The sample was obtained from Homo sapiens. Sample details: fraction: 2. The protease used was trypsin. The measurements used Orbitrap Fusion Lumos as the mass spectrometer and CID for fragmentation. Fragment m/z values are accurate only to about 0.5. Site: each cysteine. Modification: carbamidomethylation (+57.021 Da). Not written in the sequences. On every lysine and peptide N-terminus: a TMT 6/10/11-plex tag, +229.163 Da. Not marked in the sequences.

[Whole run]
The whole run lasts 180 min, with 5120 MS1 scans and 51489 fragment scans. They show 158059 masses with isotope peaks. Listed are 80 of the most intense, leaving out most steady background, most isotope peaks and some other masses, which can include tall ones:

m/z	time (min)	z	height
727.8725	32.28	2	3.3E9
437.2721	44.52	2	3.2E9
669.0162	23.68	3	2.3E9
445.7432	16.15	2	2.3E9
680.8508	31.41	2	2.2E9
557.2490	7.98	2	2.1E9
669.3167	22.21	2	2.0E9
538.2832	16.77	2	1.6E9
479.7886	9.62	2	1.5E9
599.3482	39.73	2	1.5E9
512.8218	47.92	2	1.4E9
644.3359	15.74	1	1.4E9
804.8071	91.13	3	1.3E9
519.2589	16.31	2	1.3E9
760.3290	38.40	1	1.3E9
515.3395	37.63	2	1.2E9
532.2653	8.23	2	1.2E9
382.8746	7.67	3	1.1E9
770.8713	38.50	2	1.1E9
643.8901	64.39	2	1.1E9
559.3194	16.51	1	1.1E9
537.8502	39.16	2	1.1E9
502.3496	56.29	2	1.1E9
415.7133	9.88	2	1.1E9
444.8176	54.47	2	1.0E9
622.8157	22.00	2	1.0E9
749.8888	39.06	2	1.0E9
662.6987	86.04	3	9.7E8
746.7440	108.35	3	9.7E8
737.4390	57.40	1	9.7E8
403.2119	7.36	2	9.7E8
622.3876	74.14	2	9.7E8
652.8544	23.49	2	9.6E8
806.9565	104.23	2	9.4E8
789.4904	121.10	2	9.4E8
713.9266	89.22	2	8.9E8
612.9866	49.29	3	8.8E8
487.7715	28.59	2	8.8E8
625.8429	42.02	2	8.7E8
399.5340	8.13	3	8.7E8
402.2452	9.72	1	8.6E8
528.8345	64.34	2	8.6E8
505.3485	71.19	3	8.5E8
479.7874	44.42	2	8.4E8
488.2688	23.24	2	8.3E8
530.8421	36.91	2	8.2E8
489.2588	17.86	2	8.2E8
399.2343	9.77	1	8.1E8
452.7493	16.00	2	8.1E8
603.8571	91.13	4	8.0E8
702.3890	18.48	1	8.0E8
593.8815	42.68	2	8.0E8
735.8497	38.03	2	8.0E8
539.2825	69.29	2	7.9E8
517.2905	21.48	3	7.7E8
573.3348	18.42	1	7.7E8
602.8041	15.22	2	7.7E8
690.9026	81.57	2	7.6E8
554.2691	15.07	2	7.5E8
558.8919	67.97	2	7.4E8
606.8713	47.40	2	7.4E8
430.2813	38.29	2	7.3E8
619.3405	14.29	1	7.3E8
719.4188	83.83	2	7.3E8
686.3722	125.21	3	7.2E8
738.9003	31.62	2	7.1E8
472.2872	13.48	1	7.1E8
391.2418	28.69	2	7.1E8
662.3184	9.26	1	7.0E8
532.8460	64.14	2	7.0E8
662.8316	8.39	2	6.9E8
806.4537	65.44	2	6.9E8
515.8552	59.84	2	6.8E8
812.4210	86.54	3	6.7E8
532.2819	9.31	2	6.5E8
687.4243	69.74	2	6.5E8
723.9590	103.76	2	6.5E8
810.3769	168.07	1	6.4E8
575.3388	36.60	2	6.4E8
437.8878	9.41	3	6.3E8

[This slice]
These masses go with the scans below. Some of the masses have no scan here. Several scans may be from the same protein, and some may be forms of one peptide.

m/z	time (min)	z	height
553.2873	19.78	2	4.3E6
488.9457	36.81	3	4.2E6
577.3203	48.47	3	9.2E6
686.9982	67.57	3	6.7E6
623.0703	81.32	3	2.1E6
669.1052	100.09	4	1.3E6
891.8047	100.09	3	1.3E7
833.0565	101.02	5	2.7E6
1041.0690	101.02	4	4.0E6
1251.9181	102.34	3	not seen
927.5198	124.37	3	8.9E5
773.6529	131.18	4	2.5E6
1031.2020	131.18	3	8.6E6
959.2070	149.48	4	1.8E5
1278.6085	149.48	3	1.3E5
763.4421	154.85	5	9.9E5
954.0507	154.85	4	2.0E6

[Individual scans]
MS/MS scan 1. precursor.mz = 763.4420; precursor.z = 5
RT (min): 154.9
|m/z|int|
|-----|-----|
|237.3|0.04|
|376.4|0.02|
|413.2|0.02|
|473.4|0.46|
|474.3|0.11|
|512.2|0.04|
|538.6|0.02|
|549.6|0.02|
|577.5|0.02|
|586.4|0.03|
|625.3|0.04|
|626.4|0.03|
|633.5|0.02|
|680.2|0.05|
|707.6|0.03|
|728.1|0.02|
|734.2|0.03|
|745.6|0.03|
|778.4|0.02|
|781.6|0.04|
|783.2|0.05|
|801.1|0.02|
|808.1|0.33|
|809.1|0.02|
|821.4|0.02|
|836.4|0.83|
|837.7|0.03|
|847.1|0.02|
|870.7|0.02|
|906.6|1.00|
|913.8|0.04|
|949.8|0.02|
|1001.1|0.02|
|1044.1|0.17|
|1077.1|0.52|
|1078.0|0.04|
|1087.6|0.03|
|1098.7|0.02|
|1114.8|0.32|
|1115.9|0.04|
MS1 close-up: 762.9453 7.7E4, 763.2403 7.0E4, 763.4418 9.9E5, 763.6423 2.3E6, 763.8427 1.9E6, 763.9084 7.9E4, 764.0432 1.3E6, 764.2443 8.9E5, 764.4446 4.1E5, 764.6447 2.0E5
First choice: NLQLDYVDLYLIHFPVSVKPGEEVIPK
Estimated probability: 99%
Explained peaks: [(237.3, "y(2)++"), (376.4, "y(1)+"), (473.4, "y(2)+"), (474.3, "y(2)+ iso1"), (549.6, "y(8)++"), (586.4, "y(3)+"), (745.6, "y(16)+++"), (783.2, "y(17)+++"), (837.7, "y(18)+++"), (906.6, "b(13)-H2O++ or b(19)+++"), (913.8, "y(20)+++"), (1077.1, "y(24)+++ or b(24)+++"), (1114.8, "b(25)+++")]

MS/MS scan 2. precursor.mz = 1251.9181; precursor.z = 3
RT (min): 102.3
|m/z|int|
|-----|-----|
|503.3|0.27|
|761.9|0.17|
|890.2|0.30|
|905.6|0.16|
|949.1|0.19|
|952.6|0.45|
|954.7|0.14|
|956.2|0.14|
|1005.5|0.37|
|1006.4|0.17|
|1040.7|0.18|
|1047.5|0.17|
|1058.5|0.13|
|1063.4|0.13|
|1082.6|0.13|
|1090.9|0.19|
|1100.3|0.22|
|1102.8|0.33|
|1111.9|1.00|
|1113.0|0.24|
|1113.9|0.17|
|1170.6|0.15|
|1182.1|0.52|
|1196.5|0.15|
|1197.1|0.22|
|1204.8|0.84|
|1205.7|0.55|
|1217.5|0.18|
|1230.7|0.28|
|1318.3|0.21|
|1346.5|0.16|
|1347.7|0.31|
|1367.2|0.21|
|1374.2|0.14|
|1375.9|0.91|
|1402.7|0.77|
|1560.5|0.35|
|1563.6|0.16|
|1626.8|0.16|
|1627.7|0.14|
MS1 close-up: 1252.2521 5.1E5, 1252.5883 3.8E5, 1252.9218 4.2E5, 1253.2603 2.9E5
First choice: TGDDEEEPEDADENAEEELLRGEPLLPAGTQR
Estimated probability: 90%
Explained peaks: [(503.3, "b(3)+"), (890.2, "y(16)++"), (952.6, "y(9)+"), (954.7, "y(17)++"), (1005.5, "b(7)+"), (1006.4, "b(7)+ iso1"), (1047.5, "y(19)++"), (1102.8, "y(20)-H2O++ or b(8)+"), (1111.9, "y(20)++"), (1204.8, "y(22)++"), (1230.7, "b(20)++"), (1346.5, "b(10)+"), (1563.6, "b(26)++")]

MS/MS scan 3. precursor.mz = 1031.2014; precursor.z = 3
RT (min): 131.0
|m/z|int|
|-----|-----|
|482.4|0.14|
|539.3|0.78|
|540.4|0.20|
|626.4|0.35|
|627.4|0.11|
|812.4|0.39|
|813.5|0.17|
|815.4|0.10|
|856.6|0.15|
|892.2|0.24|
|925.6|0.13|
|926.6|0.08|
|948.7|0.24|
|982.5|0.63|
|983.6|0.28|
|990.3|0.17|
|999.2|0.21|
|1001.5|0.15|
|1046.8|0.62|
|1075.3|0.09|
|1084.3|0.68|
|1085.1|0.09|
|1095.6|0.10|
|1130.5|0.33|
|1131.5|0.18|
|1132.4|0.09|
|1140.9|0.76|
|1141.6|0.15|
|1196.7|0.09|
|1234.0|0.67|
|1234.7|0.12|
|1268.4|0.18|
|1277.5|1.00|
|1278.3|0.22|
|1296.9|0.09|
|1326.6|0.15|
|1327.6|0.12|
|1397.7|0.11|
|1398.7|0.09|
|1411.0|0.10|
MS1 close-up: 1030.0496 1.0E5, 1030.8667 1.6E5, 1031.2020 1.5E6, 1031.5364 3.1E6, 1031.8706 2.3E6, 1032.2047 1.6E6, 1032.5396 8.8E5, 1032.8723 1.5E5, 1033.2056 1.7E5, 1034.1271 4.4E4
First choice: ASSDGPAGEEPVAGQEALTLGLWSGPLPR
Estimated probability: 90%
Explained peaks: [(482.4, "y(4)+"), (539.3, "y(5)+"), (540.4, "y(5)+ iso1"), (626.4, "y(6)+"), (627.4, "y(6)+ iso1"), (812.4, "y(7)+"), (813.5, "y(7)+ iso1"), (815.4, "b(7)+"), (856.6, "b(16)++"), (892.2, "b(17)++"), (925.6, "y(8)+"), (926.6, "y(8)+ iso1"), (948.7, "b(18)++"), (982.5, "y(9)+"), (983.6, "y(9)+ iso1"), (990.3, "b(19)-H2O++"), (999.2, "b(19)++"), (1001.5, "b(9)+"), (1075.3, "b(21)-H2O++"), (1084.3, "b(21)++"), (1095.6, "y(10)+"), (1130.5, "b(10)+"), (1131.5, "b(10)+ iso1"), (1140.9, "b(22)++"), (1196.7, "y(11)+"), (1234.0, "b(23)++"), (1268.4, "b(24)-H2O++"), (1277.5, "b(24)++"), (1296.9, "b(25)-H2O++"), (1326.6, "b(12)+"), (1327.6, "b(12)+ iso1"), (1397.7, "b(13)+"), (1398.7, "b(13)+ iso1"), (1411.0, "b(27)++")]

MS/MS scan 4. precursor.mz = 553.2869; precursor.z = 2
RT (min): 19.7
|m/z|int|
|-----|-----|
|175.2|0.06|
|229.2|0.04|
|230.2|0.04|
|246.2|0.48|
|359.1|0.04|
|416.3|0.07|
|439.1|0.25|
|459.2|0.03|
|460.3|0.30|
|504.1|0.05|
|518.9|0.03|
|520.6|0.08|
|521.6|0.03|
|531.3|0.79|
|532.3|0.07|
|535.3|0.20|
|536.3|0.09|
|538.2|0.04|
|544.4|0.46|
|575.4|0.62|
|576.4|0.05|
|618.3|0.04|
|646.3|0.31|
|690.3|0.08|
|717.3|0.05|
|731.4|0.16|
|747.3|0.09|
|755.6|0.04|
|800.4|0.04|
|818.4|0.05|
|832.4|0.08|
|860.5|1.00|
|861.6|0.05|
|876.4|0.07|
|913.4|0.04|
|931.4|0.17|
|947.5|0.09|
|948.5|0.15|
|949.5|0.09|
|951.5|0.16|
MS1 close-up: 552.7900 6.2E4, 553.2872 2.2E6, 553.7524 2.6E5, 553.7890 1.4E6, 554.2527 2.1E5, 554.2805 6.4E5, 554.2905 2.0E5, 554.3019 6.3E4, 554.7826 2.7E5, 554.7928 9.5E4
First choice: EGDSLEAR
Estimated probability: 99%
Explained peaks: [(175.2, "y(1)+"), (229.2, "y(2)-NH3+"), (246.2, "y(2)+"), (359.1, "b(1)+"), (416.3, "b(2)+"), (531.3, "b(3)+"), (532.3, "b(3)+ iso1"), (544.4, "prec-H2O++"), (575.4, "y(5)+"), (576.4, "y(5)+ iso1"), (618.3, "b(4)+"), (690.3, "y(6)+"), (731.4, "b(5)+"), (747.3, "y(7)+"), (832.4, "a(6)+"), (860.5, "b(6)+"), (861.6, "b(6)+ iso1"), (913.4, "b(7)-H2O+"), (931.4, "b(7)+")]

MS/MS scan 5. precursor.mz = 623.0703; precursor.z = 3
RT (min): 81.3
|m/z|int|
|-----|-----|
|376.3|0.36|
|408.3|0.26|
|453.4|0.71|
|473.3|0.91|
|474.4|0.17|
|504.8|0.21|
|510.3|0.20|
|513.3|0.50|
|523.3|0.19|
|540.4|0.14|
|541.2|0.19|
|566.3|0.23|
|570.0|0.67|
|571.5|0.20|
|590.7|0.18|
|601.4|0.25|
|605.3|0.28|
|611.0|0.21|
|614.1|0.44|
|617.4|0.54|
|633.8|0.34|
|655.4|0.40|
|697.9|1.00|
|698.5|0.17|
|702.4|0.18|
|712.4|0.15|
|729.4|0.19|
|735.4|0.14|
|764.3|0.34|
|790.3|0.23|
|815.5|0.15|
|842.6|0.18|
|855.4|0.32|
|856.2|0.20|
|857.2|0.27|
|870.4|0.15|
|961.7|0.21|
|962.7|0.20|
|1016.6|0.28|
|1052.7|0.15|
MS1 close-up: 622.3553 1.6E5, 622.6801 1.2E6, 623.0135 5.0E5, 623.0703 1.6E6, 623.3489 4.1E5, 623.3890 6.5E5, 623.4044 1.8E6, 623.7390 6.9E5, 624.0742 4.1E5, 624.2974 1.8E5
First choice: DKIPLLQQPK
Estimated probability: 99%
Explained peaks: [(376.3, "y(1)+"), (408.3, "b(3)++"), (473.3, "y(2)+"), (474.4, "y(2)+ iso1"), (513.3, "b(5)++"), (570.0, "b(6)++"), (601.4, "y(3)+"), (617.4, "prec-H2O+++"), (633.8, "b(7)++"), (697.9, "b(8)++"), (702.4, "b(2)+"), (712.4, "y(4)-NH3+"), (729.4, "y(4)+"), (815.5, "b(3)+"), (842.6, "y(5)+"), (1052.7, "y(7)+")]

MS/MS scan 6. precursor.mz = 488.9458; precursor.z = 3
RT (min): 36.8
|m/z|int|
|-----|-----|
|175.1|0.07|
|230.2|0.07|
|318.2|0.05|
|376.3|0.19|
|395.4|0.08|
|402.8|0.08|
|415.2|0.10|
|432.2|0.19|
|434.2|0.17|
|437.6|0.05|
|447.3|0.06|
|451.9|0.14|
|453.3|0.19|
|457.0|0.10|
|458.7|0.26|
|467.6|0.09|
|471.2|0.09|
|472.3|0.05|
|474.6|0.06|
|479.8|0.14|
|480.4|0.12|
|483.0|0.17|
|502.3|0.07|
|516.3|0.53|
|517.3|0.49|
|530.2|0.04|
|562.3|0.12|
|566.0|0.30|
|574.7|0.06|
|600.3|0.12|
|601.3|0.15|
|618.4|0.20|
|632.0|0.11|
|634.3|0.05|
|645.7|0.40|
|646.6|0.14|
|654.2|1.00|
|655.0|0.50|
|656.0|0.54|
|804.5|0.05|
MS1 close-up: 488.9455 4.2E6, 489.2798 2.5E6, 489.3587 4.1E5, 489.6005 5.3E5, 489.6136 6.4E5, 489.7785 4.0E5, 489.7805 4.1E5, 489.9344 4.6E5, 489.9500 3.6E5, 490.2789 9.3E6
First choice: SDKLEVCR
Estimated probability: 99%
Explained peaks: [(175.1, "y(1)+"), (318.2, "y(2)-NH3+"), (395.4, "b(3)++"), (432.2, "b(2)+"), (434.2, "y(3)+"), (451.9, "b(4)++"), (483.0, "prec-H2O+++"), (516.3, "b(5)++"), (566.0, "b(6)++"), (574.7, "y(7)++"), (645.7, "b(7)++")]

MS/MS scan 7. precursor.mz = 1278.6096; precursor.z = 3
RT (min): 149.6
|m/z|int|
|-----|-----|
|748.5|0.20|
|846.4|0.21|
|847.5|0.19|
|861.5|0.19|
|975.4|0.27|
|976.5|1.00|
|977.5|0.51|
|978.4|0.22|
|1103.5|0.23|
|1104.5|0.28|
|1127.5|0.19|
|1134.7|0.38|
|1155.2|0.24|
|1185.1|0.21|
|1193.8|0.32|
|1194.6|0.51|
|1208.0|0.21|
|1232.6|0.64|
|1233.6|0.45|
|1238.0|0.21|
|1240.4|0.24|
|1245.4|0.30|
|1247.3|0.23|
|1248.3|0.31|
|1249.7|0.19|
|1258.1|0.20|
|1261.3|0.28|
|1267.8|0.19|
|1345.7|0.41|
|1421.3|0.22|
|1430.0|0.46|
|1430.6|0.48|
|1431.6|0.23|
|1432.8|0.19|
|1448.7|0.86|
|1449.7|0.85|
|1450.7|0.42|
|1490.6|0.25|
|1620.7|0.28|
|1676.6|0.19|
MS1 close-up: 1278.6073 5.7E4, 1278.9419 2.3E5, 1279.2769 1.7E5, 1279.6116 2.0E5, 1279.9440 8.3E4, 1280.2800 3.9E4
First choice: GQWFIDGTWQPLEEEESNLIEQEHLNCFR
Estimated probability: 90%
Explained peaks: [(748.5, "b(4)+"), (846.4, "y(6)+"), (861.5, "b(5)+"), (975.4, "y(7)+"), (976.5, "b(6)+"), (977.5, "b(6)+ iso1"), (1103.5, "y(8)+"), (1134.7, "b(8)+"), (1193.8, "y(19)++"), (1232.6, "y(9)+"), (1233.6, "y(9)+ iso1"), (1245.4, "b(19)++"), (1345.7, "y(10)+"), (1421.3, "b(22)-H2O++ or y(23)-NH3++"), (1430.6, "b(22)++"), (1448.7, "b(10)+"), (1449.7, "b(10)+ iso1")]

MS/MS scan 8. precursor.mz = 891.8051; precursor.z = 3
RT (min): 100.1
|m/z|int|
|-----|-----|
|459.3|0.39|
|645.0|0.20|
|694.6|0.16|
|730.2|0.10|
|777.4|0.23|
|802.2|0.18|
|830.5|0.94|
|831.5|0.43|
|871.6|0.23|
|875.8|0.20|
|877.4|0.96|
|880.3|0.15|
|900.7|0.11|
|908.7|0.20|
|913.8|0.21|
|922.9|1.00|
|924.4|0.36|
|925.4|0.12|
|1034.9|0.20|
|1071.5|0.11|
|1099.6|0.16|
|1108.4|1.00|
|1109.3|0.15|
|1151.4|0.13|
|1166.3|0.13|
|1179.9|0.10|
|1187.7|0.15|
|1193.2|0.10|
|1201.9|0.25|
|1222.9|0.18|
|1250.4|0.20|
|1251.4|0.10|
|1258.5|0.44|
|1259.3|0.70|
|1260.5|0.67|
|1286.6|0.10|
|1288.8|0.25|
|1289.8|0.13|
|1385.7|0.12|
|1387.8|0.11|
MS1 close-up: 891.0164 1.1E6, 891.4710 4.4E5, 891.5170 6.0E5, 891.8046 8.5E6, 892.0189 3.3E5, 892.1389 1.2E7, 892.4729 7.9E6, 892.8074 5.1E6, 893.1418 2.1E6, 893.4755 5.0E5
First choice: NDFGNFFGSAVTKPSSSVTPR
Estimated probability: 99%
Explained peaks: [(459.3, "b(2)+"), (645.0, "y(10)++"), (694.6, "y(11)++"), (730.2, "y(12)++"), (777.4, "b(5)+"), (802.2, "y(14)++"), (830.5, "y(8)+"), (831.5, "y(8)+ iso1"), (875.8, "y(15)++"), (913.8, "b(13)-H2O++"), (922.9, "b(13)++"), (924.4, "b(6)+"), (925.4, "b(6)+ iso1"), (1034.9, "y(18)++"), (1071.5, "b(7)+"), (1099.6, "y(19)-NH3++ or y(19)-H2O++"), (1108.4, "y(19)++"), (1151.4, "b(18)++"), (1187.7, "y(9)+"), (1201.9, "b(19)++"), (1250.4, "b(20)++"), (1286.6, "b(10)+"), (1288.8, "y(10)+"), (1289.8, "y(10)+ iso1"), (1385.7, "b(11)+"), (1387.8, "y(11)+")]

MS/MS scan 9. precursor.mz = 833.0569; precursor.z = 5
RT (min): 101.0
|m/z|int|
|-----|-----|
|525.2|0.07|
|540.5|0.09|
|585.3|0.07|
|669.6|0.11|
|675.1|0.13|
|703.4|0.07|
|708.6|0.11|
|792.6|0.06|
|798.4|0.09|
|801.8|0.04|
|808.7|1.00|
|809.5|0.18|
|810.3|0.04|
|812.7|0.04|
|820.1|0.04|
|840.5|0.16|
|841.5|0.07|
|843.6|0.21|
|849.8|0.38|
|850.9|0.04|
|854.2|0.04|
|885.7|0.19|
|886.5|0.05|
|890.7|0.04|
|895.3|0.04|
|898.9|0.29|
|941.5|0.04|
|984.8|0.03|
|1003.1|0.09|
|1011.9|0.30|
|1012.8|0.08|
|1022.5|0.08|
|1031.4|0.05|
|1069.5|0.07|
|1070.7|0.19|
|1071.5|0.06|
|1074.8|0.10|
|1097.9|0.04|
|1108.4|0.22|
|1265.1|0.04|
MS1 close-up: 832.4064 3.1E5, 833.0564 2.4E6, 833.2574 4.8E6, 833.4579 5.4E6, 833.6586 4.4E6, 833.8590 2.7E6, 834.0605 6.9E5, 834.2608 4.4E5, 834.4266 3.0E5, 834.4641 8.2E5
First choice: ETPGRPPDPTGAPLPGPTGDPVKPTSLETPSAPLLSR
Estimated probability: 90%
Explained peaks: [(540.5, "b(8)++"), (585.3, "y(5)+"), (703.4, "b(12)++"), (798.4, "y(21)+++"), (808.7, "b(14)++"), (840.5, "y(8)+"), (841.5, "y(8)+ iso1"), (843.6, "y(23)-H2O+++"), (849.8, "y(23)+++"), (885.7, "b(16)++"), (898.9, "b(23)+++"), (941.5, "y(9)+"), (984.8, "b(18)++"), (1011.9, "y(17)++"), (1069.5, "y(18)++"), (1070.7, "y(10)+ or b(20)++"), (1097.9, "y(19)++")]

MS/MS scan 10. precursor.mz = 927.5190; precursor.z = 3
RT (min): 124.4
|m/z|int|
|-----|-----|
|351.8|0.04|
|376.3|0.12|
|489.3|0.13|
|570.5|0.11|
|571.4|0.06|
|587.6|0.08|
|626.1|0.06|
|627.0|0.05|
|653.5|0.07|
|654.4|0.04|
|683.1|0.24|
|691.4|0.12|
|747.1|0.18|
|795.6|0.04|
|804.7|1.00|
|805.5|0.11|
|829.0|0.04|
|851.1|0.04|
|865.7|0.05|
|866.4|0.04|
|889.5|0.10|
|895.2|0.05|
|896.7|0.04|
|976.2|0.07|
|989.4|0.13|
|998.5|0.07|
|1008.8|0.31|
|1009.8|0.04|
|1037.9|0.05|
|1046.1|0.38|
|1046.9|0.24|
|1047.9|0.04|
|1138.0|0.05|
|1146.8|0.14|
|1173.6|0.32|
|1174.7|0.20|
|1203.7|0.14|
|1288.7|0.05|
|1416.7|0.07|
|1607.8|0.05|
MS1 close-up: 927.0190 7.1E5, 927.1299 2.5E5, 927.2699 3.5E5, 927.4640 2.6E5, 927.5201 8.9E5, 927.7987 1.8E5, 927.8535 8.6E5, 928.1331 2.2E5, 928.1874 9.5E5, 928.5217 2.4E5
First choice: KDWYSILGADPSANISDLK
Estimated probability: 99%
Explained peaks: [(351.8, "b(2)++"), (376.3, "y(1)+"), (489.3, "y(2)+"), (587.6, "y(9)++"), (683.1, "b(7)++"), (691.4, "y(4)+"), (747.1, "b(9)++"), (795.6, "b(10)-H2O++"), (804.7, "b(10)++"), (865.7, "y(15)++"), (896.7, "b(12)++"), (989.4, "b(14)++ or y(7)+"), (1146.8, "b(17)++"), (1173.6, "y(9)+"), (1174.7, "y(9)+ iso1"), (1288.7, "y(10)+"), (1416.7, "y(12)+"), (1607.8, "b(10)+")]

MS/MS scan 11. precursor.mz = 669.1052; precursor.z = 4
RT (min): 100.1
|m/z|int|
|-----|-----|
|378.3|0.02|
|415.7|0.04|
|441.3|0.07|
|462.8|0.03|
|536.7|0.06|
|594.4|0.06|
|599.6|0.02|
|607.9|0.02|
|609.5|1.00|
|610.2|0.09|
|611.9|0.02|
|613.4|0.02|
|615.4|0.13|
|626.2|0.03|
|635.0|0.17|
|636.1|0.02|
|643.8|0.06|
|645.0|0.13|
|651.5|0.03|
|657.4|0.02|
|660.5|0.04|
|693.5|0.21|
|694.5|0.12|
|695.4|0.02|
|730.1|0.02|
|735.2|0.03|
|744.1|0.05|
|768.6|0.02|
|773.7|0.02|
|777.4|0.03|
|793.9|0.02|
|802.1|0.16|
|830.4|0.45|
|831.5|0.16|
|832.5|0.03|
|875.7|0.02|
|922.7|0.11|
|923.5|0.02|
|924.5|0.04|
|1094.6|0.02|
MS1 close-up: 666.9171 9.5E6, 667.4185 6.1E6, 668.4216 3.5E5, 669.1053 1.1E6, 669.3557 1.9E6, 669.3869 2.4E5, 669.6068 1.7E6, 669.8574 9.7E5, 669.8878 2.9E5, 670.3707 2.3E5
Same neutral mass as scan 8, at another charge and at about the same time. Shared peaks include scan 8's b(5)+, b(6)+, b(13)++, y(8)+, y(10)++, y(12)++, y(14)++ and y(15)++.
First choice: NDFGNFFGSAVTKPSSSVTPR
Estimated probability: 90%
Explained peaks: [(415.7, "y(8)++"), (441.3, "b(2)-H2O+"), (594.4, "y(9)++"), (635.0, "b(10)-H2O++"), (643.8, "b(10)++"), (645.0, "y(10)++"), (693.5, "b(11)++"), (730.1, "y(12)++"), (744.1, "b(12)++"), (773.7, "y(13)++"), (777.4, "b(5)+"), (802.1, "y(14)++"), (830.4, "y(8)+"), (831.5, "y(8)+ iso1"), (875.7, "y(15)++"), (922.7, "b(13)++"), (924.5, "b(6)+")]

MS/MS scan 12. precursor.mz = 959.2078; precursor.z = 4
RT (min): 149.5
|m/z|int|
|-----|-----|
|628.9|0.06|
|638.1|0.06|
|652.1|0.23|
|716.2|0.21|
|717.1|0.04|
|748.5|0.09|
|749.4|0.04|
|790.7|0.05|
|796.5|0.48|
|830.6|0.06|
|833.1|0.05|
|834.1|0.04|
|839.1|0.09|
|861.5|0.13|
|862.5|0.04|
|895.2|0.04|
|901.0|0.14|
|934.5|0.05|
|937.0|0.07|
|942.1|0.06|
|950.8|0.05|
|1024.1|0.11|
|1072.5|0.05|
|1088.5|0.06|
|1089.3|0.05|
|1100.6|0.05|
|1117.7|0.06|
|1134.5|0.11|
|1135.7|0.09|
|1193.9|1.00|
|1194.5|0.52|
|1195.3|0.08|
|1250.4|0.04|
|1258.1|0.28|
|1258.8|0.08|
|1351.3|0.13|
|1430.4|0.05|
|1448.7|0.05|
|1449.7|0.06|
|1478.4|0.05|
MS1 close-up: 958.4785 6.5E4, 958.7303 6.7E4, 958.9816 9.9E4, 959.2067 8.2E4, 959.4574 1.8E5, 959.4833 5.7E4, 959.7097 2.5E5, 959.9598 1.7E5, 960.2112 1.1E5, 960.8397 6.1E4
Same neutral mass as scan 7, at another charge and at about the same time. Recurring here: scan 7's b(4)+, b(5)+, b(8)+, b(10)+ and y(19)++.
First choice: GQWFIDGTWQPLEEEESNLIEQEHLNCFR
Estimated probability: 90%
Explained peaks: [(748.5, "b(4)+"), (749.4, "b(4)+ iso1"), (796.5, "y(19)+++"), (839.1, "y(20)+++"), (861.5, "b(5)+"), (862.5, "b(5)+ iso1"), (901.0, "y(21)+++"), (1117.7, "b(8)-NH3+"), (1134.5, "b(8)+"), (1135.7, "b(8)+ iso1"), (1193.9, "y(19)++"), (1448.7, "b(10)+")]

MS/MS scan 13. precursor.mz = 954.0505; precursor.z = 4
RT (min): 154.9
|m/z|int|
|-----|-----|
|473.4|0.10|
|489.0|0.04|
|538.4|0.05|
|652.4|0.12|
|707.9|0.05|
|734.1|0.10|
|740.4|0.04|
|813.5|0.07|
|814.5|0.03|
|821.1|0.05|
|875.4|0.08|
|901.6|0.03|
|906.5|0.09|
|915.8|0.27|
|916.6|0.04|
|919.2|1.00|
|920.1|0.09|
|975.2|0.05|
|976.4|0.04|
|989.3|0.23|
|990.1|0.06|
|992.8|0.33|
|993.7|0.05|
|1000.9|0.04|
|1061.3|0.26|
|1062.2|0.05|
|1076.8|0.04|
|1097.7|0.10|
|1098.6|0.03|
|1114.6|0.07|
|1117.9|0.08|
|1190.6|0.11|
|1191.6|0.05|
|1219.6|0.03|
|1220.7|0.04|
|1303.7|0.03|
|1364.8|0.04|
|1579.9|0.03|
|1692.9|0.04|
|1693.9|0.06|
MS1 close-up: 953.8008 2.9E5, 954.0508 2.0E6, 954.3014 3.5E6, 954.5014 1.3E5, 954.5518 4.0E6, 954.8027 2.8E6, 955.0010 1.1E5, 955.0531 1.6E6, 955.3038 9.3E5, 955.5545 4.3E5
First choice: NLQLDYVDLYLIHFPVSVKPGEEVIPK
Estimated probability: 99%
Explained peaks: [(473.4, "y(2)+"), (652.4, "b(9)++"), (707.9, "y(15)+++"), (734.1, "b(10)++"), (813.5, "b(5)+"), (821.1, "y(11)++"), (875.4, "y(19)+++"), (906.5, "b(13)-H2O++ or b(19)+++"), (915.8, "b(13)++"), (919.2, "y(13)++"), (989.3, "b(14)++"), (992.8, "y(14)++"), (1061.3, "y(15)++"), (1097.7, "y(8)+"), (1098.6, "y(8)+ iso1"), (1117.9, "y(16)++"), (1190.6, "b(8)+"), (1191.6, "b(8)+ iso1"), (1303.7, "b(9)+"), (1579.9, "b(11)+"), (1692.9, "b(12)+")]

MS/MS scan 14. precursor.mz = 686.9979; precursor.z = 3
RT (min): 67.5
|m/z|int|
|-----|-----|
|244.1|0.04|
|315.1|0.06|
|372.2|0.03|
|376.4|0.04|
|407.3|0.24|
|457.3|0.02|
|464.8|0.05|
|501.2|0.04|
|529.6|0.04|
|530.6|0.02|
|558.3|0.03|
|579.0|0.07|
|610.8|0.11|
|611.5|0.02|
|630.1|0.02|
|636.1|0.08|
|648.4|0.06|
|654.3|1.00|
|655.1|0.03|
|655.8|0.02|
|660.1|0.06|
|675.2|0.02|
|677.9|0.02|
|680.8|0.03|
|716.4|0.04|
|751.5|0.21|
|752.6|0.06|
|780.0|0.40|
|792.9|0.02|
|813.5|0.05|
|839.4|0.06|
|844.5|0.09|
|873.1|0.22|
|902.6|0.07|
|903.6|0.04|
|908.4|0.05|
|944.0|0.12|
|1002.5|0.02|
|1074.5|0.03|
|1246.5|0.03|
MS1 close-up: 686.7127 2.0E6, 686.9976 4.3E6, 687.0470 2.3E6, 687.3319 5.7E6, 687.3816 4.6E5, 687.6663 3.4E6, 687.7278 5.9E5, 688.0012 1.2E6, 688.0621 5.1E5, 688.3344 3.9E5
First choice: none found

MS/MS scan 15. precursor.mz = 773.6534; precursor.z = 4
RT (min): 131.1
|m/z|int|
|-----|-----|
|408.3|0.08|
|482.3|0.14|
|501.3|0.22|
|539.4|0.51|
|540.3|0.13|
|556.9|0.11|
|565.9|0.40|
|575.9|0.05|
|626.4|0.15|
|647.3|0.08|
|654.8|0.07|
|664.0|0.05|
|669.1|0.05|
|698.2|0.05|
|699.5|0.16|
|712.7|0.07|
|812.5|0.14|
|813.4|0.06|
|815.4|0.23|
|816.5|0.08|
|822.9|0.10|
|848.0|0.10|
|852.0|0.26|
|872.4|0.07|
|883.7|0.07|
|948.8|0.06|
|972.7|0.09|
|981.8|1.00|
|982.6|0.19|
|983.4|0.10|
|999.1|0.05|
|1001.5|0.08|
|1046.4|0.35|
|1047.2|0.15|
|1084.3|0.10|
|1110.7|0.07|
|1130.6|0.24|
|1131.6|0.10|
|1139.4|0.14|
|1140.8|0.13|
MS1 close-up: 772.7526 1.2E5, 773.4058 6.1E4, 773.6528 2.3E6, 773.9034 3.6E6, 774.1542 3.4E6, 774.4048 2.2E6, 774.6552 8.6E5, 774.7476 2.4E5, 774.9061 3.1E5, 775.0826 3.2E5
The same neutral mass as scan 3, in a different charge state and at about the same time. The peaks in common include scan 3's b(18)++, b(19)++, b(21)++, b(22)++, y(4)+, y(5)+, y(6)+ and y(7)+.
First choice: ASSDGPAGEEPVAGQEALTLGLWSGPLPR
Estimated probability: 90%
Explained peaks: [(408.3, "b(7)++"), (482.3, "y(4)+"), (501.3, "b(9)++"), (539.4, "y(5)+"), (540.3, "y(5)+ iso1"), (565.9, "b(10)++"), (626.4, "y(6)+"), (647.3, "b(5)+"), (699.5, "b(13)++"), (812.5, "y(7)+"), (813.4, "y(7)+ iso1"), (815.4, "b(7)+"), (816.5, "b(7)+ iso1"), (848.0, "y(16)++"), (872.4, "b(8)+"), (883.7, "y(17)++"), (948.8, "b(18)++"), (972.7, "y(19)-H2O++"), (981.8, "y(19)++"), (999.1, "b(19)++"), (1001.5, "b(9)+"), (1046.4, "y(20)++"), (1084.3, "b(21)++"), (1110.7, "y(21)++"), (1130.6, "b(10)+"), (1131.6, "b(10)+ iso1"), (1139.4, "y(22)++"), (1140.8, "b(22)++")]

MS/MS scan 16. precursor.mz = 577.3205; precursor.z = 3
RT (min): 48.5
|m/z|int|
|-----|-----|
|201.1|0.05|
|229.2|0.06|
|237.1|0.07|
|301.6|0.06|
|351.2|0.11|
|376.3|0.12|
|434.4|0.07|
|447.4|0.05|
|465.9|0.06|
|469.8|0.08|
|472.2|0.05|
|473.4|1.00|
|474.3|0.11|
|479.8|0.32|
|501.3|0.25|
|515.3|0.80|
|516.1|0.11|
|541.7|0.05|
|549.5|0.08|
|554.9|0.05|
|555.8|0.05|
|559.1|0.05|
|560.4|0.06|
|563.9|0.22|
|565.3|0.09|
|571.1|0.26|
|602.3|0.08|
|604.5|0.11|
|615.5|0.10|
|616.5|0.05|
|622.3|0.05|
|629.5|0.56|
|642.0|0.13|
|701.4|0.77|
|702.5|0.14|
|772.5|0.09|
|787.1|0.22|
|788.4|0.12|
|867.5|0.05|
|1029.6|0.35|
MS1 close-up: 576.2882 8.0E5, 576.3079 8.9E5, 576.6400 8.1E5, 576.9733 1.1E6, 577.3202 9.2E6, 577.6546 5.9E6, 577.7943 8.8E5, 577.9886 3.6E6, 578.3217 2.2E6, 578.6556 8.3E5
First choice: RSEVPCAPMPK
Estimated probability: 99%
Explained peaks: [(351.2, "b(4)++ or y(4)++"), (376.3, "y(1)+"), (473.4, "y(2)+ or b(2)+"), (479.8, "b(6)++"), (515.3, "y(7)++ or b(7)++"), (554.9, "b(8)-H2O++"), (563.9, "b(8)++"), (602.3, "b(3)+"), (604.5, "y(3)+"), (629.5, "y(9)++ or b(9)++"), (701.4, "y(4)+ or b(4)+"), (772.5, "y(5)+"), (1029.6, "y(7)+ or b(7)+")]

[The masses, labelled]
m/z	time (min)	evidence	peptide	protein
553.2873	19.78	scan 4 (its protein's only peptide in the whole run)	EGDSLEAR	PROSER3 (rests on one peptide)
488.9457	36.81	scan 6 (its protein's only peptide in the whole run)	SDKLEVCR	MBNL3 (rests on one peptide)
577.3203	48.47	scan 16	RSEVPCAPMPK	POP1
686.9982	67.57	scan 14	no label	-
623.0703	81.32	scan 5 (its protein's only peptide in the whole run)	DKIPLLQQPK	PAM (rests on one peptide)
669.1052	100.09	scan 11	NDFGNFFGSAVTKPSSSVTPR	ZC3H7A
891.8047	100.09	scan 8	NDFGNFFGSAVTKPSSSVTPR	ZC3H7A
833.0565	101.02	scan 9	ETPGRPPDPTGAPLPGPTGDPVKPTSLETPSAPLLSR	PNPLA6
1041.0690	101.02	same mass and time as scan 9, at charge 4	ETPGRPPDPTGAPLPGPTGDPVKPTSLETPSAPLLSR	PNPLA6
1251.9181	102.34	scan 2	TGDDEEEPEDADENAEEELLRGEPLLPAGTQR	GTPBP6
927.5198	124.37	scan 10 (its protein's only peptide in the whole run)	KDWYSILGADPSANISDLK	DNAJC24 (rests on one peptide)
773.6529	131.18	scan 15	ASSDGPAGEEPVAGQEALTLGLWSGPLPR	POP1
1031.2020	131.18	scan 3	ASSDGPAGEEPVAGQEALTLGLWSGPLPR	POP1
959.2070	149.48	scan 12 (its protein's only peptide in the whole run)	GQWFIDGTWQPLEEEESNLIEQEHLNCFR	DDHD1 (rests on one peptide)
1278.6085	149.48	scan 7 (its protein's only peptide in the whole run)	GQWFIDGTWQPLEEEESNLIEQEHLNCFR	DDHD1 (rests on one peptide)
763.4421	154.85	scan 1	NLQLDYVDLYLIHFPVSVKPGEEVIPK	AKR1C1 (or a close relative)
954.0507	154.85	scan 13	NLQLDYVDLYLIHFPVSVKPGEEVIPK	AKR1C1 (or a close relative)

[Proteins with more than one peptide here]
- Scans 3, 15 and 16: 2 peptides of Ribonucleases P/MRP protein subunit POP1 (POP1, Q99575). These scans cover residues 740-750 and 926-954 of its 1024 residues.